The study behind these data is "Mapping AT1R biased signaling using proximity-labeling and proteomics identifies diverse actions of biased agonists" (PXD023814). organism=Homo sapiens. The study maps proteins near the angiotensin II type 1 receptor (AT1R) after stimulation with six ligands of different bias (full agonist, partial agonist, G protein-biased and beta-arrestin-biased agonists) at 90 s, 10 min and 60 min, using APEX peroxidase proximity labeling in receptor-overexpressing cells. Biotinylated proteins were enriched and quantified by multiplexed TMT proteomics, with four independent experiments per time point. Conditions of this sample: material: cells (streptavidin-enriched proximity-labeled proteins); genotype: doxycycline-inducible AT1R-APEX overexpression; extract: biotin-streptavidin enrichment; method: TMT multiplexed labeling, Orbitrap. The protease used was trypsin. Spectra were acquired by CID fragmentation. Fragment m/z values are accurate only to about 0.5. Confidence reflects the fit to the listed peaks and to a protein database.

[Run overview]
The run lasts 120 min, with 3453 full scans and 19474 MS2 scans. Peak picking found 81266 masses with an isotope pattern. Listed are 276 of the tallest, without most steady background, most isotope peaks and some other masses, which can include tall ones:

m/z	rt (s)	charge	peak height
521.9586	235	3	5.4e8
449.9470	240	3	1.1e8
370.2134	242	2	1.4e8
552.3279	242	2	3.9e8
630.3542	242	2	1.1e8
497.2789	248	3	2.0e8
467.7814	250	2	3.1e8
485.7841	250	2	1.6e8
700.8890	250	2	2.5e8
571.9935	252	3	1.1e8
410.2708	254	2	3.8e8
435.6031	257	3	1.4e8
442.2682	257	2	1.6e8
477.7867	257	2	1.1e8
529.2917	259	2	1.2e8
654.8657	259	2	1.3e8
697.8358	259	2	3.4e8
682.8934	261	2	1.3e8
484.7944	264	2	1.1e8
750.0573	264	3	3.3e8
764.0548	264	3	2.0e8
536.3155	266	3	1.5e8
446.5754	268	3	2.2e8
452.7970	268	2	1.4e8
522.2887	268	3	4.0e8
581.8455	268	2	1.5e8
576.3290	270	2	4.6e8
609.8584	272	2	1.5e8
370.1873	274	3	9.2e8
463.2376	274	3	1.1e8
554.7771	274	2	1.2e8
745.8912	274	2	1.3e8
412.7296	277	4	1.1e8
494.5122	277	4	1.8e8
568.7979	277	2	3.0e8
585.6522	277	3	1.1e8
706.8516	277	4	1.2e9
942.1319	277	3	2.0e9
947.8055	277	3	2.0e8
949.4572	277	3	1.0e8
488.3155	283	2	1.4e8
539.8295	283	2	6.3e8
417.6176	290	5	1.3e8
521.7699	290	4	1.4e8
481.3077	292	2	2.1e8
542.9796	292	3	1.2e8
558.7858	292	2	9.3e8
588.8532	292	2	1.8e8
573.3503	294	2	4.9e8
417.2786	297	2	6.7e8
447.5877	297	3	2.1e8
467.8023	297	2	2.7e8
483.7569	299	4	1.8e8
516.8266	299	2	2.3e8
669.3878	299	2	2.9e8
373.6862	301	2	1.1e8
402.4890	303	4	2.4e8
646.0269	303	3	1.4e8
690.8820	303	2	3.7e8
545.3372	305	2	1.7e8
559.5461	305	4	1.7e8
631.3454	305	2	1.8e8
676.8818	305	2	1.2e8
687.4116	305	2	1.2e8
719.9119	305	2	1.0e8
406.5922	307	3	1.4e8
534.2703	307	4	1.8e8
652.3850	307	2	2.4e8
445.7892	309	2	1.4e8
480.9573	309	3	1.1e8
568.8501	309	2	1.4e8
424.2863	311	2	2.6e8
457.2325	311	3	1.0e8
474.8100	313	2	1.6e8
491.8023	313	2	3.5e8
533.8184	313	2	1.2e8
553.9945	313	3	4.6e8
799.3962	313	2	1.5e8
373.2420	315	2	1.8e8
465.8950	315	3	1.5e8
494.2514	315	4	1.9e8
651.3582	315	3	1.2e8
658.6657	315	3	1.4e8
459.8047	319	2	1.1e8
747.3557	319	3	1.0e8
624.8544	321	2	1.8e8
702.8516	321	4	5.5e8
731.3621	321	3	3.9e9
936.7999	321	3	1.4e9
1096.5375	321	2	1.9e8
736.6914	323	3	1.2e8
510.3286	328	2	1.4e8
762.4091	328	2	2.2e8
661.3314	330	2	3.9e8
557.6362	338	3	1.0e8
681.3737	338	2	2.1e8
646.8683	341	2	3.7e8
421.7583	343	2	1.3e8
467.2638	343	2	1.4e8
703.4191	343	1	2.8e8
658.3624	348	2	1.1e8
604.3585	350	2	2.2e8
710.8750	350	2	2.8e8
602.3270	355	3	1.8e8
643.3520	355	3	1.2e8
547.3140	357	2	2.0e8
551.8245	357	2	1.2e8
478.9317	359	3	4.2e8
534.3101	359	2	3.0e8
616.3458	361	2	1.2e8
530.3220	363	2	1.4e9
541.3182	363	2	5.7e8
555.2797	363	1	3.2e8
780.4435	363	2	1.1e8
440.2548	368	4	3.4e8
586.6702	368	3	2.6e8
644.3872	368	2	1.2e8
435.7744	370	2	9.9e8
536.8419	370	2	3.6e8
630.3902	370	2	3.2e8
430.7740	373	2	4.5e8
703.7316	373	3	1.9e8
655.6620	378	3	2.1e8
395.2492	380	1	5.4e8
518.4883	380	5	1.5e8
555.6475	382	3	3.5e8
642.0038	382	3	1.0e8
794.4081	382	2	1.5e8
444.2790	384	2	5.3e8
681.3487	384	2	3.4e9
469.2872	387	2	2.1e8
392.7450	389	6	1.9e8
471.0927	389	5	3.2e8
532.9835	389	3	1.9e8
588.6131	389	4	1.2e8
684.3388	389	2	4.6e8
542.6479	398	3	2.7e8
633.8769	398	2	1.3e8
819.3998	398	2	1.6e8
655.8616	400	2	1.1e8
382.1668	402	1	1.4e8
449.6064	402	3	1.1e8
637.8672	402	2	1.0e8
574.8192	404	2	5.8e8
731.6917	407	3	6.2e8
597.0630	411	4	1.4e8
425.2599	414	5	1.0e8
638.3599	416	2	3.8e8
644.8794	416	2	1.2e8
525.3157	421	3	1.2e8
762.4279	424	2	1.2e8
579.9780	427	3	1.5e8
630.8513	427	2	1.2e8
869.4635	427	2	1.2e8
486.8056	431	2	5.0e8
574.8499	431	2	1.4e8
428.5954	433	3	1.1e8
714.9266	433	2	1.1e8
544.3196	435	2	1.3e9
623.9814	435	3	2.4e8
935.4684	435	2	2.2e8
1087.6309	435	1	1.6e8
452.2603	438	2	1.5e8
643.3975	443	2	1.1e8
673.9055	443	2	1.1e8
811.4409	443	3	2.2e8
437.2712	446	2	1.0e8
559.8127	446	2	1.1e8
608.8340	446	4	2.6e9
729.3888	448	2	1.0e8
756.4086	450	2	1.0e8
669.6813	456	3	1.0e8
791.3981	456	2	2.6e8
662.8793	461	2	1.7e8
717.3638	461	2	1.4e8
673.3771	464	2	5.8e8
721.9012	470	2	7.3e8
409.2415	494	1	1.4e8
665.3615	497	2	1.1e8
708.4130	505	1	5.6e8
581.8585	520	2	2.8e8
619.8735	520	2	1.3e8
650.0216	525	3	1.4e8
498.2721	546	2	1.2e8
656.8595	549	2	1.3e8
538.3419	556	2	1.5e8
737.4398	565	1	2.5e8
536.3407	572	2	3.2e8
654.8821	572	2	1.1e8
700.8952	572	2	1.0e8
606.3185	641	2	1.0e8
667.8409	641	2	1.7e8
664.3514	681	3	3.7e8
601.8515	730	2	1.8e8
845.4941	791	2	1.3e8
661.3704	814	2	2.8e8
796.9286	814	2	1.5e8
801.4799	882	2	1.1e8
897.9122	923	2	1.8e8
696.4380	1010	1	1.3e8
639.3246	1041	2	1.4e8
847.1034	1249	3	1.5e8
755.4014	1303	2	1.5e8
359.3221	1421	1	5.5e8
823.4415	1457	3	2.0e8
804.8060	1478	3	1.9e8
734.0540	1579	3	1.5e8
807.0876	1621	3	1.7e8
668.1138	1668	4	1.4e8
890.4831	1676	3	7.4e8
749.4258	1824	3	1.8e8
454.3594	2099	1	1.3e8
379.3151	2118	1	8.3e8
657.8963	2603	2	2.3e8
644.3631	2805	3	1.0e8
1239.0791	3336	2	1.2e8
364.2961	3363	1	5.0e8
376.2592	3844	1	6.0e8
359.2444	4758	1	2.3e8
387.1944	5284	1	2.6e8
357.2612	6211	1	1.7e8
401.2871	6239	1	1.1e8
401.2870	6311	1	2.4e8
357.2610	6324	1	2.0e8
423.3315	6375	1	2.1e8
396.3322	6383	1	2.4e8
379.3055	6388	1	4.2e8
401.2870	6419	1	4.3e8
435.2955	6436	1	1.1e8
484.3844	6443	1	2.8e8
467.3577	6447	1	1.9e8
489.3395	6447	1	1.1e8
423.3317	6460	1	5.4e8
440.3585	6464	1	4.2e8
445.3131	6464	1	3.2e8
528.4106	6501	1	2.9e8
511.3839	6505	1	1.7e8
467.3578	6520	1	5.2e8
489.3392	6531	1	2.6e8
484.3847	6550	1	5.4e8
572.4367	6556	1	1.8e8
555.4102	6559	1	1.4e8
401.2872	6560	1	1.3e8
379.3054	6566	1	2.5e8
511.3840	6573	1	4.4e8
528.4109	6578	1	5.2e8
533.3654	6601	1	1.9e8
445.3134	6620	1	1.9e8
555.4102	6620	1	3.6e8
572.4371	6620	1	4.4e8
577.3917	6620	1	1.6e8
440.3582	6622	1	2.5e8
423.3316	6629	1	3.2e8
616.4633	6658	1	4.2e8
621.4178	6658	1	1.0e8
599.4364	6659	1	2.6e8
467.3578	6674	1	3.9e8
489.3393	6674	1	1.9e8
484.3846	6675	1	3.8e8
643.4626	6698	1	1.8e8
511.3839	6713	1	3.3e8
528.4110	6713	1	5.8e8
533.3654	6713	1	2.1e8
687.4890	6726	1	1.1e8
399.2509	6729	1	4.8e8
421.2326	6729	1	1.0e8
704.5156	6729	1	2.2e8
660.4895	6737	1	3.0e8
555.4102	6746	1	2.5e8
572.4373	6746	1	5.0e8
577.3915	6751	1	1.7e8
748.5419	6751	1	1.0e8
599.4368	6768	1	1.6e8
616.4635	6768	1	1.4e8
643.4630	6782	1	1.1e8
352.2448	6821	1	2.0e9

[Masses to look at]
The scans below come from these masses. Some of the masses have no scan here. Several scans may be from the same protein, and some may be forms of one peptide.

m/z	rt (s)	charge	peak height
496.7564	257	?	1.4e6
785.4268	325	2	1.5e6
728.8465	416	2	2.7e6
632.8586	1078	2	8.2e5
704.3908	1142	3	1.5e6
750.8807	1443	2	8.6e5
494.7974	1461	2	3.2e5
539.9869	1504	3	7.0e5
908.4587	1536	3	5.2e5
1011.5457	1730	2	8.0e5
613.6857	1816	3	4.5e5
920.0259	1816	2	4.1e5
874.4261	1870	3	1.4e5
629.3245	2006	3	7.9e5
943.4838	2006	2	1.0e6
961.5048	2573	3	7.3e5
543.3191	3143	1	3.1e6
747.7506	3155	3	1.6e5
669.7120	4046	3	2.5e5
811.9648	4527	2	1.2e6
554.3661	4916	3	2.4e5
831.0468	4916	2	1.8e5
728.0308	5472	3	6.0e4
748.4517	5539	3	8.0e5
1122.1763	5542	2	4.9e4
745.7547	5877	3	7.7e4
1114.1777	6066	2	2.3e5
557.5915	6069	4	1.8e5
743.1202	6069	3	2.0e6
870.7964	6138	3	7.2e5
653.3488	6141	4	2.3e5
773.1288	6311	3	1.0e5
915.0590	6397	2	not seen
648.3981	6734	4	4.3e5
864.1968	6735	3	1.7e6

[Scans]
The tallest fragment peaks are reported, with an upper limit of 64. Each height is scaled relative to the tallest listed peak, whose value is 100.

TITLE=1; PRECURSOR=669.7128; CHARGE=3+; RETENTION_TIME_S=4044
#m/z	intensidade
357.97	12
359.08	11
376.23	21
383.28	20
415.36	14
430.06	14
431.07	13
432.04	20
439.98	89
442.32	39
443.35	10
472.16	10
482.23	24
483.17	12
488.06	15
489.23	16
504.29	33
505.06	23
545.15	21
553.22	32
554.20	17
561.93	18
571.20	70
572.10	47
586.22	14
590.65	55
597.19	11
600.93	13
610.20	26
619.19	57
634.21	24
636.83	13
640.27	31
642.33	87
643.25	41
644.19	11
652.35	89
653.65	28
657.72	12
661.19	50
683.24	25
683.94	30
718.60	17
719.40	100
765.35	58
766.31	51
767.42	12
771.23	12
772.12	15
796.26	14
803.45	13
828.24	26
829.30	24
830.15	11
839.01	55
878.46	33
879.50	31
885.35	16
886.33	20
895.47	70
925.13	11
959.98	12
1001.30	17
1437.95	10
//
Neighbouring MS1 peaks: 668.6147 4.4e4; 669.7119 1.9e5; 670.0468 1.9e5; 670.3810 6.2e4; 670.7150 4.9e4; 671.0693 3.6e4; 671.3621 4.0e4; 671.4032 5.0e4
Matched peaks: 719.40 b12++ | 652.35 b4 | 642.33 y7 | 571.20 y6 | 895.47 b16++ | 765.35 b5 | 619.19 b10++ | 590.65 b9++ | 643.25 y7 M+1 | 442.32 b2 | 878.46 b6 | 828.24 y9 | 683.24 b11++ | 885.35 y10 | 771.23 y8 | 959.98 b17++ | 443.35 b2 M+1
Interpretation: [TMT6plex]-LVPLLLEDGGEAPAALEA - 99%
Source protein: Cytoplasmic dynein 1 heavy chain 1 (DYNC1H1, Q14204)

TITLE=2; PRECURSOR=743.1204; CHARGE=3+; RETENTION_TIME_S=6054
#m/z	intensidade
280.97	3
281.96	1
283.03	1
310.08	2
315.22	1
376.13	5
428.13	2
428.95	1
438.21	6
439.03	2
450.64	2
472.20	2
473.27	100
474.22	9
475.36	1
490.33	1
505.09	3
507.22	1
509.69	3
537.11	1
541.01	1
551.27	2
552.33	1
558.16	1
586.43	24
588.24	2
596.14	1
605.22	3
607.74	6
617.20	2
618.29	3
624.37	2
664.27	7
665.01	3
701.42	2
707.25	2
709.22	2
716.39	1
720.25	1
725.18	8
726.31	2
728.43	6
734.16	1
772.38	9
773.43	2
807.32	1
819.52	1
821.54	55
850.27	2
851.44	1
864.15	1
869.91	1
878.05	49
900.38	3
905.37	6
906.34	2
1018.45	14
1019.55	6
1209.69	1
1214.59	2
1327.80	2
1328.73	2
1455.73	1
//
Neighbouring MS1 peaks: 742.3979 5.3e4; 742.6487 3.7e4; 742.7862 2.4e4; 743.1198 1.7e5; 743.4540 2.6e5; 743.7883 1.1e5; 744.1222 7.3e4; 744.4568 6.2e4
Matched peaks: 473.27 y2 | 821.54 b12++ | 878.05 b13++ | 586.43 y3 | 1018.45 b7 | 474.22 y2 M+1 | 772.38 y4 | 664.27 b10++ | 905.37 b6 | 607.74 b9++ | 1019.55 b7 M+1 | 728.43 b11++ | 376.13 y1 | 900.38 y5 | 605.22 y8++ | 509.69 b7++ | 701.42 b4 | 773.43 y4 M+1 | 1214.59 b9 | 906.34 b6 M+1 | 1209.69 y8 | 1455.73 b11
Interpretation: [TMT6plex]-NMILGFLPVLQWLPK[TMT6plex] - 99%
Source protein: Sulfate transporter (SLC26A2, P50443)

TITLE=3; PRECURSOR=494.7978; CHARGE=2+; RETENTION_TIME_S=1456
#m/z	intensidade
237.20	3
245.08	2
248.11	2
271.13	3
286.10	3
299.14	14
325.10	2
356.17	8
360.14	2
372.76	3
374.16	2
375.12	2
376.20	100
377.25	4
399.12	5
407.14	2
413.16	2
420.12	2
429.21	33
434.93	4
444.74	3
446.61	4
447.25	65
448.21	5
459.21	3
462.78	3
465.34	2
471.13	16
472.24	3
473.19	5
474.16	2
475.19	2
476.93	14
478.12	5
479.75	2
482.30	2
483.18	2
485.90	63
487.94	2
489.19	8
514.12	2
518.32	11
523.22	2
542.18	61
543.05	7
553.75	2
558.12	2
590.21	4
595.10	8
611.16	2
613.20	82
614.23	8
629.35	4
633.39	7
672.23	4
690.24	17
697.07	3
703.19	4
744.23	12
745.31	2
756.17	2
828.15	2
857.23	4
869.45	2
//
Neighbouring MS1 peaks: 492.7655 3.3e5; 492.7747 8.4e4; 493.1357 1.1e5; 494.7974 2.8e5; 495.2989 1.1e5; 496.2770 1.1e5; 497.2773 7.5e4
Matched peaks: 376.20 y1 | 613.20 b6 | 485.90 parent-H2O++ | 595.10 b6-H2O | 614.23 b6 M+1 | 399.12 b4 | 377.25 y1 M+1 | 590.21 y3 | 271.13 b2 | 459.21 y2-H2O
Interpretation: [Acetyl]-DLGAITK[TMT6plex] - 70% / [Acetyl]-DLGALTK[TMT6plex] - 10%
The sequence fits with Ile and with Leu.
Source protein: Phosphoacetylglucosamine mutase (PGM3, O95394) (or a close relative), if the peptide is right

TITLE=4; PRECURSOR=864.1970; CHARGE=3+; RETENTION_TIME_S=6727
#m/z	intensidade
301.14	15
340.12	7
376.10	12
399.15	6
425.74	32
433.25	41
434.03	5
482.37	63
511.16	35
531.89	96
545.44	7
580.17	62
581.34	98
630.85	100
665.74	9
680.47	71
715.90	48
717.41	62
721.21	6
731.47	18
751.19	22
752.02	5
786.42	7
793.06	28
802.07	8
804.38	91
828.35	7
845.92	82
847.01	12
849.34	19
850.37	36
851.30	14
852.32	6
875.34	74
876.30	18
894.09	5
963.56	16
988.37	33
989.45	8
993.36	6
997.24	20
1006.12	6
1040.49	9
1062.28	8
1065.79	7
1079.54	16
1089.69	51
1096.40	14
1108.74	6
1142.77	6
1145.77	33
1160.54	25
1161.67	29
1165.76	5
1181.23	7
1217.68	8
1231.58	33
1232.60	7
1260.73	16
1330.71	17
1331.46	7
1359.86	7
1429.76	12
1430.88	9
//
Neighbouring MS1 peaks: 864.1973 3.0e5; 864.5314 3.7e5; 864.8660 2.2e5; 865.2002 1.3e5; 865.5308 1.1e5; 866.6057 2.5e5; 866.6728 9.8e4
Matched peaks: 630.85 b10++ | 531.89 b8++ | 804.38 y5 | 875.34 y6 | 680.47 b11++ | 482.37 b7++ | 580.17 y3 | 717.41 y4 | 1089.69 y8 | 715.90 b12++ or y12++ | 433.25 y2 | 850.37 b6 | 511.16 b3 | 1231.58 y10 | 1145.77 y20++ | 988.37 y7 | 1161.67 b9 | 793.06 b14-H2O++ | 1160.54 y9 | 751.19 b13++ | 997.24 b18-H2O++ | 849.34 b15-H2O++ | 876.30 y6 M+1 | 1330.71 y11 | 963.56 b7 | 1079.54 b19++ | 1260.73 b10 | 301.14 b1 | 851.30 b6 M+1 | 1429.76 y12 | 376.10 y1 | 1040.49 y18++ | 665.74 y11++ | 802.07 b14++ | 989.45 y7 M+1 | 1232.60 y10 M+1 | 786.42 y5-H2O | 545.44 y8++ | 1359.86 b11 | 1006.12 b18++ | 721.21 b5 | 894.09 b16++
Interpretation: [TMT6plex]-APIPIELVVVVAATLASHFGK[TMT6plex] - 99%
Source protein: Sulfate transporter (SLC26A2, P50443)

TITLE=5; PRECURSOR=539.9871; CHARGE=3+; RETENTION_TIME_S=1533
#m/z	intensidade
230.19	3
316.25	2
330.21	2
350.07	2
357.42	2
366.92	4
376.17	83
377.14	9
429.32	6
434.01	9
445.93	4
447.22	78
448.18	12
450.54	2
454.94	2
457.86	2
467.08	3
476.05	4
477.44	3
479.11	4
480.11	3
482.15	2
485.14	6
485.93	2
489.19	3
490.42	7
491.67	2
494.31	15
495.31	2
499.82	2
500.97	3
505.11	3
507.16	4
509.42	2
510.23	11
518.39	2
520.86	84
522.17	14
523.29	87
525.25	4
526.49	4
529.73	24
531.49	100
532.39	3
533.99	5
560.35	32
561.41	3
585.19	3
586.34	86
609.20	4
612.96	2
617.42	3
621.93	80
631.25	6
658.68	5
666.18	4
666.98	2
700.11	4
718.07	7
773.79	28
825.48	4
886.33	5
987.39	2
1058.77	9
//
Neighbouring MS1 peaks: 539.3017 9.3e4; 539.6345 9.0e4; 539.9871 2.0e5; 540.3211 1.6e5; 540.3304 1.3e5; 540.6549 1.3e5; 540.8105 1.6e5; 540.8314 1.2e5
Matched peaks: 586.34 b9++ | 520.86 b8-H2O++ | 376.17 y1 | 621.93 b10++ | 447.22 y2 | 560.35 y3 | 529.73 b8++ | 494.31 b7++ | 448.18 y2 M+1 | 1058.77 b8 | 377.14 y1 M+1 | 631.25 y4 | 886.33 b6 | 366.92 y5++ | 561.41 y3 M+1 | 987.39 b7
Interpretation: [TMT6plex]-AIDEDLTALAK[TMT6plex] - 99%
Source protein: TRAF2 and NCK-interacting protein kinase (TNIK, Q9UKE5)

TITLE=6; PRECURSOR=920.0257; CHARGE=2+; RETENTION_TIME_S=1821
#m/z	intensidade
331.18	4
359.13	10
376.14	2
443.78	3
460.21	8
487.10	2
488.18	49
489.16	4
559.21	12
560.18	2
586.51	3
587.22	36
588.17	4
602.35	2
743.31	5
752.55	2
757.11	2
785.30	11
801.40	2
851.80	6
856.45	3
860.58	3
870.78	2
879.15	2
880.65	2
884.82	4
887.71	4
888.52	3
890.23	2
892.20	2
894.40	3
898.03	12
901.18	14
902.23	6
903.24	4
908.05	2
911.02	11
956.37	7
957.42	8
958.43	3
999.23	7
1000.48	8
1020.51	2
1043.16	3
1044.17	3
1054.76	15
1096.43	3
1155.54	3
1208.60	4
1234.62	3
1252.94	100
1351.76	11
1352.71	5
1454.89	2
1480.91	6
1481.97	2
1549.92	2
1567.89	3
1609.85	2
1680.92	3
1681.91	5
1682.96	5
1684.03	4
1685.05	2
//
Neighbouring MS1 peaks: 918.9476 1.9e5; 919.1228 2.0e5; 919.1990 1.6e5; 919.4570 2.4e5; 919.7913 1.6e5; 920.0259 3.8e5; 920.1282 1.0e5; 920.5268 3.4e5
Matched peaks: 1252.94 y12 | 488.18 b2 | 587.22 b3 | 1054.76 y10 | 559.21 a3 | 1351.76 y13 | 911.02 parent-H2O++ | 785.30 b5 | 359.13 b1 | 460.21 a2 | 957.42 y9 | 1480.91 y14 | 1352.71 y13 M+1 | 743.31 y7 | 489.16 b2 M+1 | 331.18 a1 | 588.17 b3 M+1 | 1567.89 b13 | 856.45 y8 | 1155.54 y11 | 1234.62 y12-H2O | 958.43 y9 M+1 | 1096.43 b8 | 1549.92 b13-H2O | 1481.97 y14 M+1 | 1454.89 b12
Interpretation: [TMT6plex]-EEVPTPTLGSITIPR - 99%
Source protein: DENN domain-containing protein 1A (DENND1A, Q8TEH3)

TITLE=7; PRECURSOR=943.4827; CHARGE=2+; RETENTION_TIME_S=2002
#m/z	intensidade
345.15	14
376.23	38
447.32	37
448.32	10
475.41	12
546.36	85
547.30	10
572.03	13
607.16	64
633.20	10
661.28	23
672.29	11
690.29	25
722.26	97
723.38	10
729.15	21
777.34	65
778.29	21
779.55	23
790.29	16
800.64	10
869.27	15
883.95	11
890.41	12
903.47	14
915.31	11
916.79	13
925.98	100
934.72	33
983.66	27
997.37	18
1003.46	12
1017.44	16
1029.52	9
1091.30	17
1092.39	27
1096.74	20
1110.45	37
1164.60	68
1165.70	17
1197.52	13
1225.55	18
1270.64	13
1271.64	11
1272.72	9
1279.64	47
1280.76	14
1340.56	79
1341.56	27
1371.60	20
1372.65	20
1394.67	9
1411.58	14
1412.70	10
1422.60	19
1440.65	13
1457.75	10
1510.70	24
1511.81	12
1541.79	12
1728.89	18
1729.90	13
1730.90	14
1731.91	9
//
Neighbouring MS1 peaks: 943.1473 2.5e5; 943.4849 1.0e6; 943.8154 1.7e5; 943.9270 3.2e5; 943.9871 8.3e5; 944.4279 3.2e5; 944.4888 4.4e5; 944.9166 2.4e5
Matched peaks: 722.26 b4 | 546.36 y3 | 1340.56 b9 | 1164.60 y8 | 607.16 b3 | 1279.64 y9 | 376.23 y1 | 934.72 parent-H2O++ | 1341.56 b9 M+1 | 1510.70 b11 | 661.28 y4 | 1225.55 b8 | 1165.70 y8 M+1 | 790.29 y5 | 1017.44 y7 | 869.27 b5 | 1411.58 b10 | 345.15 b1 | 1280.76 y9 M+1 | 903.47 y6 | 1197.52 a8 | 1511.81 b11 M+1 | 475.41 y2 | 1541.79 y11 | 723.38 b4 M+1 | 547.30 y3 M+1 | 1412.70 b10 M+1 | 1394.67 y10
Interpretation: [TMT6plex]-DFDDFNLEDAVK[TMT6plex] - 99%
Source protein: CD99 antigen-like protein 2 (CD99L2, Q8TCZ2)

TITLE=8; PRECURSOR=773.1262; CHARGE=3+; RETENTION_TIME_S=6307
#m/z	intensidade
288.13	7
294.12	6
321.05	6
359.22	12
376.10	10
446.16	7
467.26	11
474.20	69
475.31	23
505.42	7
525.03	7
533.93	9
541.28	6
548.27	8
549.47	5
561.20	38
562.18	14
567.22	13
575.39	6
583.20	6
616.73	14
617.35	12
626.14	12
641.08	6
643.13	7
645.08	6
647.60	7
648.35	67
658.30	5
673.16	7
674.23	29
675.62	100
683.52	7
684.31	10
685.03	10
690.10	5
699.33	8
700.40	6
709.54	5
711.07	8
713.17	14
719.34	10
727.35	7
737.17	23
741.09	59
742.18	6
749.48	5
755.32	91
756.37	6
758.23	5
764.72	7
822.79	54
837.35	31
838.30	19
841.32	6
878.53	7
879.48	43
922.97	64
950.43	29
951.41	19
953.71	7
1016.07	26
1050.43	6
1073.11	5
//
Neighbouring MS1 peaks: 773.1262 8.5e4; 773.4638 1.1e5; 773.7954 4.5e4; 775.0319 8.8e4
Matched peaks: 675.62 b11-H2O++ | 474.20 y4 | 922.97 b15++ | 741.09 b12++ | 822.79 b13++ | 879.48 b14++ | 561.20 y5 | 837.35 y7 | 674.23 y6 | 950.43 y8 | 1016.07 b17++ | 475.31 y4 M+1 | 951.41 y8 M+1 | 838.30 y7 M+1 | 562.18 y5 M+1 | 567.22 y10-NH3++ or y10-H2O++ | 626.14 y11++ or b10-H2O++ | 359.22 y3 | 617.35 y11-H2O++ | 684.31 b11++ | 533.93 b8++ | 288.13 y2
Interpretation: [TMT6plex]-LVANNVIITTVLYLSDALR - 99%
Source protein: Dedicator of cytokinesis protein 4 (DOCK4, Q8N1I0)

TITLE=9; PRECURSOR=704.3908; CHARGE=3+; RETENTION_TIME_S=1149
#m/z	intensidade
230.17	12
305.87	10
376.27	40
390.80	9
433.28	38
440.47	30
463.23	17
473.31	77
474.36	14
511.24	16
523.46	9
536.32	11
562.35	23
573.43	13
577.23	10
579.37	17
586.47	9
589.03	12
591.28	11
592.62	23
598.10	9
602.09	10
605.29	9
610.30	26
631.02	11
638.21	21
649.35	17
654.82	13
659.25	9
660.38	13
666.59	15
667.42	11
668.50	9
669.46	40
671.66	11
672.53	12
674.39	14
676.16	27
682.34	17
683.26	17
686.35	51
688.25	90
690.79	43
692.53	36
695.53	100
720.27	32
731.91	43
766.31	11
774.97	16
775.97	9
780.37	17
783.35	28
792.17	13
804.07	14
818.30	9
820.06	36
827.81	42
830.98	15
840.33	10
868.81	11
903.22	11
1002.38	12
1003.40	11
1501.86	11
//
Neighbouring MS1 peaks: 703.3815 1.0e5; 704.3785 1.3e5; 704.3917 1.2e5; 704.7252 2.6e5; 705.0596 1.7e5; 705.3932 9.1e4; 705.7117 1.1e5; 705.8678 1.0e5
Matched peaks: 473.31 y2 | 376.27 y1 | 820.06 b13++ | 610.30 y3 | 780.37 y5 | 666.59 b10++ | 474.36 y2 M+1 | 654.82 y10++ | 1002.38 b7 | 536.32 b8-H2O++ or y13-H2O+++ | 1501.86 b12 | 305.87 y3++ | 602.09 b9++ | 523.46 y12+++ | 605.29 y9++ | 390.80 y5++
Interpretation: [TMT6plex]-EQGMEVVSIEGIHPK[TMT6plex] - 99%
Source protein: Kelch-like ECH-associated protein 1 (KEAP1, Q14145)

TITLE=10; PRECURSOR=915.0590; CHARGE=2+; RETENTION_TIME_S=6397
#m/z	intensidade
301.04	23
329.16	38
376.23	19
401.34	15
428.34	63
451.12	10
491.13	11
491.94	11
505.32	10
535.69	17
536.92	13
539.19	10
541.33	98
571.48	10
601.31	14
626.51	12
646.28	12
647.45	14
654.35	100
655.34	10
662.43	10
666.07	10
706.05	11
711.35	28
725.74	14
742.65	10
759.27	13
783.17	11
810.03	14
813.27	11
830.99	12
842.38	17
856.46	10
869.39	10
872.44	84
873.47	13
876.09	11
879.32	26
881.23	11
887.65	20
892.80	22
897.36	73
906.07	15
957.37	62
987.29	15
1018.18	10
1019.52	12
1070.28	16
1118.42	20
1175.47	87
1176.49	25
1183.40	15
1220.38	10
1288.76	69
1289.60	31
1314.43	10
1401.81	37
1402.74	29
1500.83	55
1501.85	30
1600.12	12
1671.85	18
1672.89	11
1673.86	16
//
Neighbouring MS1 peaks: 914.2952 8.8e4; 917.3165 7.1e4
Matched peaks: 654.35 b4 | 541.33 b3 | 1175.47 y11 | 872.44 y8 | 1288.76 y12 | 428.34 b2 | 957.37 b7 | 1500.83 y14 | 329.16 b1 | 1401.81 y13 | 1289.60 y12 M+1 | 1501.85 y14 M+1 | 1402.74 y13 M+1 | 711.35 b5 | 1176.49 y11 M+1 | 301.04 a1 | 1118.42 y10 | 842.38 b6 | 987.29 y9 | 906.07 parent-H2O++ | 873.47 y8 M+1 | 759.27 y7 | 626.51 a4 | 646.28 y6 | 655.34 b4 M+1
Interpretation: [TMT6plex]-VVLLGMDILSALVTR - 99%
Source protein: CLIP-associating protein 1 (CLASP1, Q7Z460)

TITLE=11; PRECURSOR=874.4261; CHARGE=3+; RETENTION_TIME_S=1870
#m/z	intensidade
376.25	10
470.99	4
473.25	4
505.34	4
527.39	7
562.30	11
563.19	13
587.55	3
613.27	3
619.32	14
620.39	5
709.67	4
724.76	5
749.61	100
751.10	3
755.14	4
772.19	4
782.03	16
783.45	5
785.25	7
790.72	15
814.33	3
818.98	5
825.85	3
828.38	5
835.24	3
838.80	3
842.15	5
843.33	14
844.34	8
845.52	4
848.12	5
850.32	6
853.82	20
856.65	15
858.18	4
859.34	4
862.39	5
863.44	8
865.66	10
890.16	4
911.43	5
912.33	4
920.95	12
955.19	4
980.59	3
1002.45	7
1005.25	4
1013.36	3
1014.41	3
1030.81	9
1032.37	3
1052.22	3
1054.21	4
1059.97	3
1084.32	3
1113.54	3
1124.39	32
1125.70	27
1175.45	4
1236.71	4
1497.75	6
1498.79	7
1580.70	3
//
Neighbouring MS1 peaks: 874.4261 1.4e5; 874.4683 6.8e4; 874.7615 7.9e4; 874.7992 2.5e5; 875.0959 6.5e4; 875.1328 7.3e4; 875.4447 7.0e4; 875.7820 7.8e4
Matched peaks: 790.72 b13++ | 619.32 y4 | 562.30 y3 | 376.25 y1 | 1030.81 b17++ | 863.44 b6 | 620.39 y4 M+1 | 911.43 y6 | 505.34 y2 | 912.33 y6 M+1 | 1113.54 y8
Interpretation: [TMT6plex]-AFTEANDGSLC[Carbamidomethyl]LAMEYGGEK[TMT6plex] - 90%
Source protein: Lymphokine-activated killer T-cell-originated protein kinase (PBK, Q96KB5)

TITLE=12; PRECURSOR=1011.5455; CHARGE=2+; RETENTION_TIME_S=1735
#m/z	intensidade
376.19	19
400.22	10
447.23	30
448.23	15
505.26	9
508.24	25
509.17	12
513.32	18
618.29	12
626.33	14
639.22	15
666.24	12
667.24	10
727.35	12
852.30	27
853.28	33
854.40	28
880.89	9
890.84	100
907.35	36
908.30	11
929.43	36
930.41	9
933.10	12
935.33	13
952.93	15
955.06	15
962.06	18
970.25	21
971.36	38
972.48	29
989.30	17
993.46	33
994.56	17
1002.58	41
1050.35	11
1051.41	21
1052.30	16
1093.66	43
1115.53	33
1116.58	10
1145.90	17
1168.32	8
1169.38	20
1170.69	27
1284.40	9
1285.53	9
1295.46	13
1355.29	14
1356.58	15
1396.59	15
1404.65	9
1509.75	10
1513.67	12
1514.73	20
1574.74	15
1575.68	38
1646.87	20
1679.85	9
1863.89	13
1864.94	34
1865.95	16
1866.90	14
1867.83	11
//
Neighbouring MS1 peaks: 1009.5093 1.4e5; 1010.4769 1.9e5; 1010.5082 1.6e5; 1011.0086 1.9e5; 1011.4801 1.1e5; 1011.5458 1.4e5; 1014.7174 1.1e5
Matched peaks: 1093.66 y7 | 1002.58 parent-H2O++ | 907.35 y5 | 929.43 b7 | 1115.53 b9 | 1646.87 b13 | 376.19 y1 | 513.32 b3 | 1396.59 y10 | 626.33 b4 | 1295.46 y9 | 618.29 y3 | 727.35 b5 | 908.30 y5 M+1 | 400.22 b2 | 1509.75 y11 | 1116.58 b9 M+1 | 930.41 b7 M+1 | 1679.85 y13 | 1404.65 b11 | 505.26 y2
Interpretation: [TMT6plex]-LGLLTSDADC[Carbamidomethyl]EIEK[TMT6plex] - 99%
Source protein: Alpha-catulin (CTNNAL1, Q9UBT7)

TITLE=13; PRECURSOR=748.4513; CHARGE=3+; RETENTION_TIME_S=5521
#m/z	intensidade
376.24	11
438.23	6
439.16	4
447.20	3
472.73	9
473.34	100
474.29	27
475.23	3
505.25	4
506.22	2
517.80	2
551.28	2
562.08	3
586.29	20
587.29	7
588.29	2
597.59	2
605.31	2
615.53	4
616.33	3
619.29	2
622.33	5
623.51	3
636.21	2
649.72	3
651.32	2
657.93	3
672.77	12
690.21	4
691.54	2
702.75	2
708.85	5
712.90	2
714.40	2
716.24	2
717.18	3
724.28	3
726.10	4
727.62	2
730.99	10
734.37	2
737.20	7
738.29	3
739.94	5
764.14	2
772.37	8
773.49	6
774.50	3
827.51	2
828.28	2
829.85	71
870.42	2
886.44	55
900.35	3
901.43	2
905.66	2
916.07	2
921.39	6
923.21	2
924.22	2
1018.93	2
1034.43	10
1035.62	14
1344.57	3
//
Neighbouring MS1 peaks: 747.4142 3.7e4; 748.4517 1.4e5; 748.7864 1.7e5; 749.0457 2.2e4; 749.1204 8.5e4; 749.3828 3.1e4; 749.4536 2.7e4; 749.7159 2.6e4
Compared with scan 2, the neutral mass is about 15.99 Da heavier. The peaks in common include that scan's y1, y2, y3, y4, y5 and y8++. Shifted by that mass, divided by the ion's charge: scan 2's b6 to 921.39, b7 to 1034.43, b12++ to 829.85, b13++ to 886.44.
Matched peaks: 473.34 y2 | 829.85 b12++ | 886.44 b13++ | 474.29 y2 M+1 | 586.29 y3 | 672.77 b10++ | 376.24 y1 | 1034.43 b7 | 772.37 y4 | 921.39 b6 | 900.35 y5 | 605.31 y8++
Interpretation: [TMT6plex]-NM[Oxidation]ILGFLPVLQWLPK[TMT6plex] - 99%
Source protein: Sulfate transporter (SLC26A2, P50443)

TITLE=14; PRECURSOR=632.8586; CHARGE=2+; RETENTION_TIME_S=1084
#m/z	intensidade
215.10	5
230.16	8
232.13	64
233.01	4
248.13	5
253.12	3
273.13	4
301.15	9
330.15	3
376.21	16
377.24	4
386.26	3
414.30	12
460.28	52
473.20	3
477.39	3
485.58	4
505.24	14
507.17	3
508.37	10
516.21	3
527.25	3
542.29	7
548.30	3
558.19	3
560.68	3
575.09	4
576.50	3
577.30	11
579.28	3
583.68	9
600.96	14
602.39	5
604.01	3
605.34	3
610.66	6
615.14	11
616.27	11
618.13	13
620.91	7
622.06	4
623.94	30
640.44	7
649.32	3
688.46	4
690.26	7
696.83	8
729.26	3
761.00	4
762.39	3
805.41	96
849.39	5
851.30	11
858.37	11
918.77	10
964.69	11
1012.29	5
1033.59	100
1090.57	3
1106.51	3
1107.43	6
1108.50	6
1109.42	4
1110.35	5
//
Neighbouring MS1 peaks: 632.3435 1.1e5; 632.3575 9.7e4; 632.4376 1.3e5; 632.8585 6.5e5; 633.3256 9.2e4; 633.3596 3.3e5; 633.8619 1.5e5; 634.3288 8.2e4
Matched peaks: 1033.59 b7 | 805.41 b5 | 232.13 y2 | 460.28 y4 | 623.94 parent-H2O++ | 414.30 b2 | 577.30 b3 | 851.30 y7 | 964.69 y8 | 301.15 b1 | 215.10 y2-NH3 | 688.46 y6 | 273.13 a1 | 330.15 y3-NH3 | 558.19 y5-NH3 | 1090.57 b8 | 386.26 a2
Interpretation: [TMT6plex]-AIYLDIDGR - 99%
Source protein: High affinity cGMP-specific 3',5'-cyclic phosphodiesterase 9A (PDE9A, O76083)

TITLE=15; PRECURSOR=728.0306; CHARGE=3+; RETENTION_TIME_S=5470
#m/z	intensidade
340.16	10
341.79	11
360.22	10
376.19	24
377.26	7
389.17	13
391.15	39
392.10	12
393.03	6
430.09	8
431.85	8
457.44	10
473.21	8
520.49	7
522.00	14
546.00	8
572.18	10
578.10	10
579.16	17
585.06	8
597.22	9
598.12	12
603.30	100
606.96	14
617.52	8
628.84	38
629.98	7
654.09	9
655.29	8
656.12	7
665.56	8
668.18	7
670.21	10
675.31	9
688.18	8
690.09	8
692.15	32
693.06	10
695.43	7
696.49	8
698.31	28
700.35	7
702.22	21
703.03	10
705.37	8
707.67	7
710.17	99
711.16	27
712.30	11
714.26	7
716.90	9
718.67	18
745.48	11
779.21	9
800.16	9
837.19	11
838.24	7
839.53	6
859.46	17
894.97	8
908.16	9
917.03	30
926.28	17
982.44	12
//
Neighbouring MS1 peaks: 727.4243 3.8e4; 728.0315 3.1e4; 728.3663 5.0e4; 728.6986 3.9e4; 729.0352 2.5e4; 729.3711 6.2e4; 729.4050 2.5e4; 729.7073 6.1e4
Matched peaks: 628.84 b10++ | 692.15 y6 | 917.03 b15++ | 926.28 y8 | 859.46 b14++ | 982.44 b16++ | 572.18 b4 | 693.06 y6 M+1 | 578.10 y5 | 675.31 y6-NH3 | 779.21 y7
Interpretation: [TMT6plex]-AASIDLLEDVFSNLDMEA - 90%
Source protein: DENN domain-containing protein 1A (DENND1A, Q8TEH3)

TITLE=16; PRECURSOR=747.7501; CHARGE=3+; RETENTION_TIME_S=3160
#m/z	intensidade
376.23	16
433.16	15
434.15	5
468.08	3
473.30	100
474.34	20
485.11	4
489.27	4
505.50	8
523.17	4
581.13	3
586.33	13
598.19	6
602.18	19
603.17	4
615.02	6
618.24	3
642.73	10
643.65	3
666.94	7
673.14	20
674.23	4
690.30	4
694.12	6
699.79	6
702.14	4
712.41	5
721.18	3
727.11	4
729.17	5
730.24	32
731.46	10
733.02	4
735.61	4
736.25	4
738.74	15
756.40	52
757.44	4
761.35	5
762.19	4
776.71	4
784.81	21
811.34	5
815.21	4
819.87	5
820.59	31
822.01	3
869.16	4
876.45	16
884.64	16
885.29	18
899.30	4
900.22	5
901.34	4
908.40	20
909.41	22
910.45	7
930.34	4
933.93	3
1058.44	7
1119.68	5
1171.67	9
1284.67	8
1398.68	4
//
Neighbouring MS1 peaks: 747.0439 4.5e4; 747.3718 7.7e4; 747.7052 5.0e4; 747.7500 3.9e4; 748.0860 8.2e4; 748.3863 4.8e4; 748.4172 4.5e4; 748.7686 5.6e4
Matched peaks: 473.30 y2 | 756.40 b11++ | 730.24 y5 | 820.59 b13++ | 784.81 b12++ | 673.14 y4 | 474.34 y2 M+1 | 602.18 y3 | 885.29 b14++ | 876.45 b14-H2O++ or b14-NH3++ | 376.23 y1 | 586.33 b8++ | 642.73 b9++ | 1171.67 b8 | 1284.67 b9 | 1058.44 b7 | 699.79 b10++ | 712.41 y5-H2O | 930.34 b6 | 603.17 y3 M+1 | 674.23 y4 M+1 | 1398.68 b10
Interpretation: [TMT6plex]-VEEDLDQILNLGAEPK[TMT6plex] - 99%
Source protein: HCLS1-binding protein 3 (HS1BP3, Q53T59)

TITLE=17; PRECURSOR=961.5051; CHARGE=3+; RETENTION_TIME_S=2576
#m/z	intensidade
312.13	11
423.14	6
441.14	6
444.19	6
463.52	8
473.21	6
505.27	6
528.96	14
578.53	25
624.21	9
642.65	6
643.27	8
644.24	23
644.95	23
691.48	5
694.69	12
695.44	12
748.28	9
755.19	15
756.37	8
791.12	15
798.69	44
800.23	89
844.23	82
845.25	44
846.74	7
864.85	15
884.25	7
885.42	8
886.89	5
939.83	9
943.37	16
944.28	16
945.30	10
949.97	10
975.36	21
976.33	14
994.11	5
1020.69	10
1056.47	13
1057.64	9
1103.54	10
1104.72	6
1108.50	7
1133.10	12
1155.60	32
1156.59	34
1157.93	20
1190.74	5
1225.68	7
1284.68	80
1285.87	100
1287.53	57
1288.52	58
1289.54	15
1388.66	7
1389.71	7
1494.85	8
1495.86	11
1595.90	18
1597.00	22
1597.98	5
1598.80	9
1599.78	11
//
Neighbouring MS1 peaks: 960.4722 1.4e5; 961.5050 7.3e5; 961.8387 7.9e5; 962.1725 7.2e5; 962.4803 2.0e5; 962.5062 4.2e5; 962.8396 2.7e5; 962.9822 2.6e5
Matched peaks: 800.23 y15++ | 844.23 y7 | 1284.68 b9 | 1287.53 y12 | 798.69 b12++ | 845.25 y7 M+1 | 1155.60 b8 | 644.24 y12++ | 975.36 y8 | 1595.90 b12 | 943.37 b6 | 864.85 y16++ | 528.96 b7++ | 976.33 y8 M+1 | 1056.47 b7 | 694.69 y13++ | 1599.78 y15 M+1 | 1103.54 y10 | 1057.64 b7 M+1 | 1598.80 y15 | 1494.85 b11 | 1388.66 y13 | 1389.71 y13 M+1 | 1104.72 y10 M+1 | 423.14 y7++ | 505.27 y4 | 691.48 b10++
Interpretation: [TMT6plex]-LLQETELVEPLTPSGAMPNQAQMR - 90%
Source protein: Receptor tyrosine-protein kinase erbB-2 (ERBB2, P04626)

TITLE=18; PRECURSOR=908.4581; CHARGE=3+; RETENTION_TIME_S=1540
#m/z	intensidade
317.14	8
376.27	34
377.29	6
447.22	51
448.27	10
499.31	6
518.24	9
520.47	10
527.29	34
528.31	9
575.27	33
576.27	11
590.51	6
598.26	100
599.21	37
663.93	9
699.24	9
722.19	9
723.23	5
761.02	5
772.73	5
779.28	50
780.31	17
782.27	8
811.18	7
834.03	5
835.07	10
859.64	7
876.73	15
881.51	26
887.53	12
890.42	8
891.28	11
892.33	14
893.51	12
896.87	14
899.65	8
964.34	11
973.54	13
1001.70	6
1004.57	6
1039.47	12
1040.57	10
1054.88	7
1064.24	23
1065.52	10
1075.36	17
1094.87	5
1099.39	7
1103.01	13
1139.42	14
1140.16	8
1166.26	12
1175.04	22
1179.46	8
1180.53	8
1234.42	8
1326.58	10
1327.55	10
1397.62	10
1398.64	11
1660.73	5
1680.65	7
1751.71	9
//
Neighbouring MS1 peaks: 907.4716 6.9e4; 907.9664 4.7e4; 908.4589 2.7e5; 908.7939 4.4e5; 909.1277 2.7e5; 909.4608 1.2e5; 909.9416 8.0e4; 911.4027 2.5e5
Matched peaks: 598.26 b4 | 447.22 y2 | 779.28 y6 | 599.21 b4 M+1 | 376.27 y1 | 527.29 b3 | 575.27 y4 | 1175.04 b23++ | 1075.36 b20++ | 780.31 y6 M+1 | 1139.42 b22++ | 892.33 y7 | 1039.47 b9 | 964.34 b18-H2O++ or b18-NH3++ | 1398.64 b13 M+1 | 576.27 y4 M+1 | 1327.55 y11 M+1 | 1326.58 y11 | 1040.57 b9 M+1 | 448.27 y2 M+1 | 1397.62 b13 | 722.19 y5 | 699.24 b13++ | 663.93 y11++ | 528.31 b3 M+1 | 518.24 y3 | 1179.46 y10 | 317.14 b1 | 782.27 b6 | 1099.39 y21++ | 377.29 y1 M+1 | 1001.70 b19++ | 499.31 a3 | 772.73 b14++ | 834.03 y15-H2O++ | 723.23 y5 M+1
Interpretation: [TMT6plex]-SPLAPSEGAGSDVFDGDLGM[Oxidation]GAAK[TMT6plex] - 99%
Source protein: Receptor tyrosine-protein kinase erbB-2 (ERBB2, P04626)

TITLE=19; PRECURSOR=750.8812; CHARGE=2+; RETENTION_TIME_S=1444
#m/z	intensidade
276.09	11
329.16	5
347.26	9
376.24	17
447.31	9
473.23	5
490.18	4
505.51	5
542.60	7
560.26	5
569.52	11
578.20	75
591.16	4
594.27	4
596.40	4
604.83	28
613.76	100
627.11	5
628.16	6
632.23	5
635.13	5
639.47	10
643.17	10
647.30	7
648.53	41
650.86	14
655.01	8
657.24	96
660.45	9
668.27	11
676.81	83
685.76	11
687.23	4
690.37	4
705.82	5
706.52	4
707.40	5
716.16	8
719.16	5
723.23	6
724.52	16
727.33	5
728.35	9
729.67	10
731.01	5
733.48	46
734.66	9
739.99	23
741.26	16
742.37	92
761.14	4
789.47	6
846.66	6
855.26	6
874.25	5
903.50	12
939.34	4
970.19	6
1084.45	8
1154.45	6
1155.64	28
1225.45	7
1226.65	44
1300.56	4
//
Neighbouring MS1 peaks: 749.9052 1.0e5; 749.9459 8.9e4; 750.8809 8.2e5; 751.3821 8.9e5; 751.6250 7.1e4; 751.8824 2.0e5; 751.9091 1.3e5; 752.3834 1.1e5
Matched peaks: 276.09 y3 | 347.26 y4 | 1225.45 b9 | 647.30 y7 | 1154.45 b8 | 329.16 y4-H2O
Interpretation: [TMT6plex]-YSFINDNAASGI - 90%
Source protein: Isoform 2 of Protein wntless homolog (WLS, Q5T9L3-2)

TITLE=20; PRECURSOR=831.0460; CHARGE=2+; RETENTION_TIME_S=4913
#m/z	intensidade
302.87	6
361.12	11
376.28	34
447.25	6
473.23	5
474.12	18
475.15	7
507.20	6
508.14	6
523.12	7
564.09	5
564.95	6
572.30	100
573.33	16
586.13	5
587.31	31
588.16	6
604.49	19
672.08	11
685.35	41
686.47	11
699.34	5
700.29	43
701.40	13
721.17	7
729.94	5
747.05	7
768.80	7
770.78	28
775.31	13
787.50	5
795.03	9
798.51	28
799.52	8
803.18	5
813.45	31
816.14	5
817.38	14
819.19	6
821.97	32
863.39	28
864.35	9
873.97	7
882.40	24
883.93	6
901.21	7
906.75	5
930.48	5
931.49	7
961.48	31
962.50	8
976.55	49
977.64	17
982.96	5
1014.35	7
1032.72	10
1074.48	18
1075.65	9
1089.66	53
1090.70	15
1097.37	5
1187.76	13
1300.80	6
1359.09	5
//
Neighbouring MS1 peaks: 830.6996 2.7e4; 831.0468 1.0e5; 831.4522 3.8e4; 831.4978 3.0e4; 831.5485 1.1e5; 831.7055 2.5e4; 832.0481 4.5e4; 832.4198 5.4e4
Matched peaks: 572.30 y3 | 1089.66 b7 | 976.55 b6 | 700.29 b4 | 685.35 y4 | 376.28 y1 | 821.97 parent-H2O++ | 587.31 b3 | 961.48 y6 | 863.39 b5 | 798.51 y5 | 474.12 b2 | 1074.48 y7 | 977.64 b6 M+1 | 573.33 y3 M+1 | 1090.70 b7 M+1 | 701.40 b4 M+1 | 1187.76 y8 | 686.47 y4 M+1 | 361.12 b1 | 1075.65 y7 M+1 | 864.35 b5 M+1 | 799.52 y5 M+1 | 962.50 y6 M+1 | 588.16 b3 M+1 | 1300.80 y9
Interpretation: [TMT6plex]-MILIYLLPVK[TMT6plex] - 99%
Source protein: PCI domain-containing protein 2 (PCID2, Q5JVF3)

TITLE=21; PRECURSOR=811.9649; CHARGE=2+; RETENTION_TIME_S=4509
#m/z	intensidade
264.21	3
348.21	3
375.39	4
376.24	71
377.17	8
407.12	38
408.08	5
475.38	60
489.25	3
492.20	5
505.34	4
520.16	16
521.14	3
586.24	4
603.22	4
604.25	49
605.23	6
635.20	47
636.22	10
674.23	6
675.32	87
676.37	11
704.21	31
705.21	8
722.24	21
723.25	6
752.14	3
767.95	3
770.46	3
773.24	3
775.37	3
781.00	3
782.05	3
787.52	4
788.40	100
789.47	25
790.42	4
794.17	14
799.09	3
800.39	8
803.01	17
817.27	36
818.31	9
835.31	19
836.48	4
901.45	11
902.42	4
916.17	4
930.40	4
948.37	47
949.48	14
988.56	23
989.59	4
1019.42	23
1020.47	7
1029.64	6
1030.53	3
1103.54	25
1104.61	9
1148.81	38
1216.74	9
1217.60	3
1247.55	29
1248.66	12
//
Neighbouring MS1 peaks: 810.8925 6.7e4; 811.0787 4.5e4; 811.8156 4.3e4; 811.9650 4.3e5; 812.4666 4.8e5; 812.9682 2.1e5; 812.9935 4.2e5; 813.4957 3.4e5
Matched peaks: 788.40 y5 | 675.32 y4 or b4 | 376.24 y1 | 475.38 y2 | 604.25 b3 | 948.37 y6 or b6 | 817.27 b5-H2O | 1247.55 b9 | 789.47 y5 M+1 | 1019.42 y7 | 835.31 b5 | 803.01 parent-H2O++ | 1248.66 b9 M+1 | 1020.47 y7 M+1 | 605.23 b3 M+1 | 586.24 b3-H2O | 836.48 b5 M+1 | 770.46 y5-H2O
Interpretation: [TMT6plex]-M[Oxidation]ARAC[Carbamidomethyl]LQ[Deamidated]AVK[TMT6plex] - 55%
Source protein: Tetraspanin-4 (TSPAN4, O14817), if the peptide is right

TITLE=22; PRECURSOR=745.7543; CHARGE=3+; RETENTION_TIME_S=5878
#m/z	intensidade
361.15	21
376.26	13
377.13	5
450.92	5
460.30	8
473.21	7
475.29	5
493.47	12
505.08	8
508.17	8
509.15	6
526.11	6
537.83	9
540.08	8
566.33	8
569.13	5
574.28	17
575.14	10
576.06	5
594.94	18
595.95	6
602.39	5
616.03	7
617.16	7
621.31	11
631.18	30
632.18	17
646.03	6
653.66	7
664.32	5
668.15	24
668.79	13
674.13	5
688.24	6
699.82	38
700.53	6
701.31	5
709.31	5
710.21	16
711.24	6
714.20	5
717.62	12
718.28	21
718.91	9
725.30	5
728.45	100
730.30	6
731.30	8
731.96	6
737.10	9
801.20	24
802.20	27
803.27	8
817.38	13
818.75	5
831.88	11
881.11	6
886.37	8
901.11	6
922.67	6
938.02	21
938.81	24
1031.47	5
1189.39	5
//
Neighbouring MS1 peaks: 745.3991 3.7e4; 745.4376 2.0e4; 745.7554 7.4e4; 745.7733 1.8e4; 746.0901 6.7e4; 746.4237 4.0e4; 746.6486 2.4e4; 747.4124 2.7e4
Matched peaks: 631.18 y5 | 801.20 y7 | 668.15 b11++ | 361.15 y2 | 718.28 b12++ | 938.02 b17++ or y18-H2O++ | 594.94 b10++ | 574.28 y4 | 710.21 y14++ | 817.38 b5 | 831.88 b15++ | 537.83 b8++ | 460.30 y3 | 886.37 b6-H2O | 566.33 b9++
Interpretation: [TMT6plex]-IDFVLSVAGGFVGLGNVWR - 90%
Source protein: Sodium- and chloride-dependent taurine transporter (SLC6A6, P31641)

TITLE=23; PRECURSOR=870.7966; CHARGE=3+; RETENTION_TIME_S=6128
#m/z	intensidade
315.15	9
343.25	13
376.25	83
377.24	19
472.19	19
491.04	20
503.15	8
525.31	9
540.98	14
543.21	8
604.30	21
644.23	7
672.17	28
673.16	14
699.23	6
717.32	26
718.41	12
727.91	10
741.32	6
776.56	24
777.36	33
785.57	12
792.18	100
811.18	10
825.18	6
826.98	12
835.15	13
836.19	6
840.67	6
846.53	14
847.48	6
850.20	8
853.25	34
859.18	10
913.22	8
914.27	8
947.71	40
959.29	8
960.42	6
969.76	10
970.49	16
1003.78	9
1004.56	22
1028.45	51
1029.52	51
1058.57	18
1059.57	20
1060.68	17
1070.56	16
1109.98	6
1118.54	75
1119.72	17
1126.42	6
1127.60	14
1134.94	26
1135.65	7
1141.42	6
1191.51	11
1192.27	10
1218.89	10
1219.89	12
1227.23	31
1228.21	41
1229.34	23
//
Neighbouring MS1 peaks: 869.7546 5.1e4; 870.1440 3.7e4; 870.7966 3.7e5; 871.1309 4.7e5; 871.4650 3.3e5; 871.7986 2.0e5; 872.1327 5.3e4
Matched peaks: 792.18 y11++ | 376.25 y1 | 1118.54 b17++ | 1028.45 b7 | 947.71 b14++ | 672.17 b4 | 717.32 y4 | 1134.94 y17++ | 604.30 y3 | 472.19 b2 | 377.24 y1 M+1 | 1058.57 y7 | 970.49 y14++ | 846.53 y5 | 673.16 b4 M+1 | 343.25 b1 | 718.41 y4 M+1 | 1003.78 b15++ | 315.15 a1 | 525.31 b3-H2O | 543.21 b3 | 644.23 a4 | 1141.42 b8 | 847.48 y5 M+1
Interpretation: [TMT6plex]-IEAELQDIC[Carbamidomethyl]NDVLELLDK[TMT6plex] with a sodium ion in place of a proton (+21.982 Da) (unlocalised) - 90%
Source protein: 14-3-3 protein beta/alpha (YWHAB, P31946)

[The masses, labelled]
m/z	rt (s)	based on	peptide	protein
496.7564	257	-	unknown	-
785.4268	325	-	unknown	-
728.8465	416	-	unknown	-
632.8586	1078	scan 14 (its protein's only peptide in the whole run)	[TMT6plex]-AIYLDIDGR	PDE9A (rests on one peptide)
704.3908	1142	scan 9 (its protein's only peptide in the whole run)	[TMT6plex]-EQGMEVVSIEGIHPK[TMT6plex]	KEAP1 (rests on one peptide)
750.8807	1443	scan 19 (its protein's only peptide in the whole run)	[TMT6plex]-YSFINDNAASGI	WLS (rests on one peptide)
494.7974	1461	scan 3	[Acetyl]-DLGAITK[TMT6plex] (uncertain)	PGM3 (or a close relative), if the peptide is right
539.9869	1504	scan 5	[TMT6plex]-AIDEDLTALAK[TMT6plex]	TNIK
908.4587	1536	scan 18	[TMT6plex]-SPLAPSEGAGSDVFDGDLGM[Oxidation]GAAK[TMT6plex]	ERBB2
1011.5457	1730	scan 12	[TMT6plex]-LGLLTSDADC[Carbamidomethyl]EIEK[TMT6plex]	CTNNAL1
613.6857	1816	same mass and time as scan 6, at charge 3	[TMT6plex]-EEVPTPTLGSITIPR	DENND1A
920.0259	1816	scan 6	[TMT6plex]-EEVPTPTLGSITIPR	DENND1A
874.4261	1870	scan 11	[TMT6plex]-AFTEANDGSLC[Carbamidomethyl]LAMEYGGEK[TMT6plex]	PBK
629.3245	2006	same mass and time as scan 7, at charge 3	[TMT6plex]-DFDDFNLEDAVK[TMT6plex]	CD99L2
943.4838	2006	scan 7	[TMT6plex]-DFDDFNLEDAVK[TMT6plex]	CD99L2
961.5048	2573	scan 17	[TMT6plex]-LLQETELVEPLTPSGAMPNQAQMR	ERBB2
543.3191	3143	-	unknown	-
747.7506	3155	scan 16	[TMT6plex]-VEEDLDQILNLGAEPK[TMT6plex]	HS1BP3
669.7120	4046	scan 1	[TMT6plex]-LVPLLLEDGGEAPAALEA	DYNC1H1
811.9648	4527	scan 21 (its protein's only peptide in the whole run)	[TMT6plex]-M[Oxidation]ARAC[Carbamidomethyl]LQ[Deamidated]AVK[TMT6plex] (uncertain)	TSPAN4, if the peptide is right (rests on one peptide)
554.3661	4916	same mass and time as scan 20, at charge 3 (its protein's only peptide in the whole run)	[TMT6plex]-MILIYLLPVK[TMT6plex]	PCID2 (rests on one peptide)
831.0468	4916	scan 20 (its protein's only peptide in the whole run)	[TMT6plex]-MILIYLLPVK[TMT6plex]	PCID2 (rests on one peptide)
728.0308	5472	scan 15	[TMT6plex]-AASIDLLEDVFSNLDMEA	DENND1A
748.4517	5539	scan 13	[TMT6plex]-NM[Oxidation]ILGFLPVLQWLPK[TMT6plex]	SLC26A2
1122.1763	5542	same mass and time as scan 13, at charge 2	[TMT6plex]-NM[Oxidation]ILGFLPVLQWLPK[TMT6plex]	SLC26A2
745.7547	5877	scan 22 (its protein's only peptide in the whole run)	[TMT6plex]-IDFVLSVAGGFVGLGNVWR	SLC6A6 (rests on one peptide)
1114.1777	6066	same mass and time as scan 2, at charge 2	[TMT6plex]-NMILGFLPVLQWLPK[TMT6plex]	SLC26A2
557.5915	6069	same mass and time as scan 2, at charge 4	[TMT6plex]-NMILGFLPVLQWLPK[TMT6plex]	SLC26A2
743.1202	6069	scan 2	[TMT6plex]-NMILGFLPVLQWLPK[TMT6plex]	SLC26A2
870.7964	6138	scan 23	[TMT6plex]-IEAELQDIC[Carbamidomethyl]NDVLELLDK[TMT6plex] and a sodium ion in place of a proton (+21.982 Da), position not fixed by the fragments	YWHAB
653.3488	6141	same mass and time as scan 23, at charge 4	[TMT6plex]-IEAELQDIC[Carbamidomethyl]NDVLELLDK[TMT6plex] with a sodium ion in place of a proton (+21.982 Da) (unlocalised)	YWHAB
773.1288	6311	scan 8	[TMT6plex]-LVANNVIITTVLYLSDALR	DOCK4
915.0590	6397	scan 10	[TMT6plex]-VVLLGMDILSALVTR	CLASP1
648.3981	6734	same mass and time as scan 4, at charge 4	[TMT6plex]-APIPIELVVVVAATLASHFGK[TMT6plex]	SLC26A2
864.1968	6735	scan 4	[TMT6plex]-APIPIELVVVVAATLASHFGK[TMT6plex]	SLC26A2

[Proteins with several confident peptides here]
- Scans 2, 4 and 13: 2 peptides of Sulfate transporter (SLC26A2, P50443). These scans cover residues 87-101 and 331-351 of its 739 residues.
- Scans 6 and 15: 2 peptides of DENN domain-containing protein 1A (DENND1A, Q8TEH3). These scans cover residues 565-582 and 687-701 of its 1009 residues.
- Scans 17 and 18: 2 peptides of Receptor tyrosine-protein kinase erbB-2 (ERBB2, P04626). These scans cover residues 690-713 and 1073-1096 of its 1255 residues.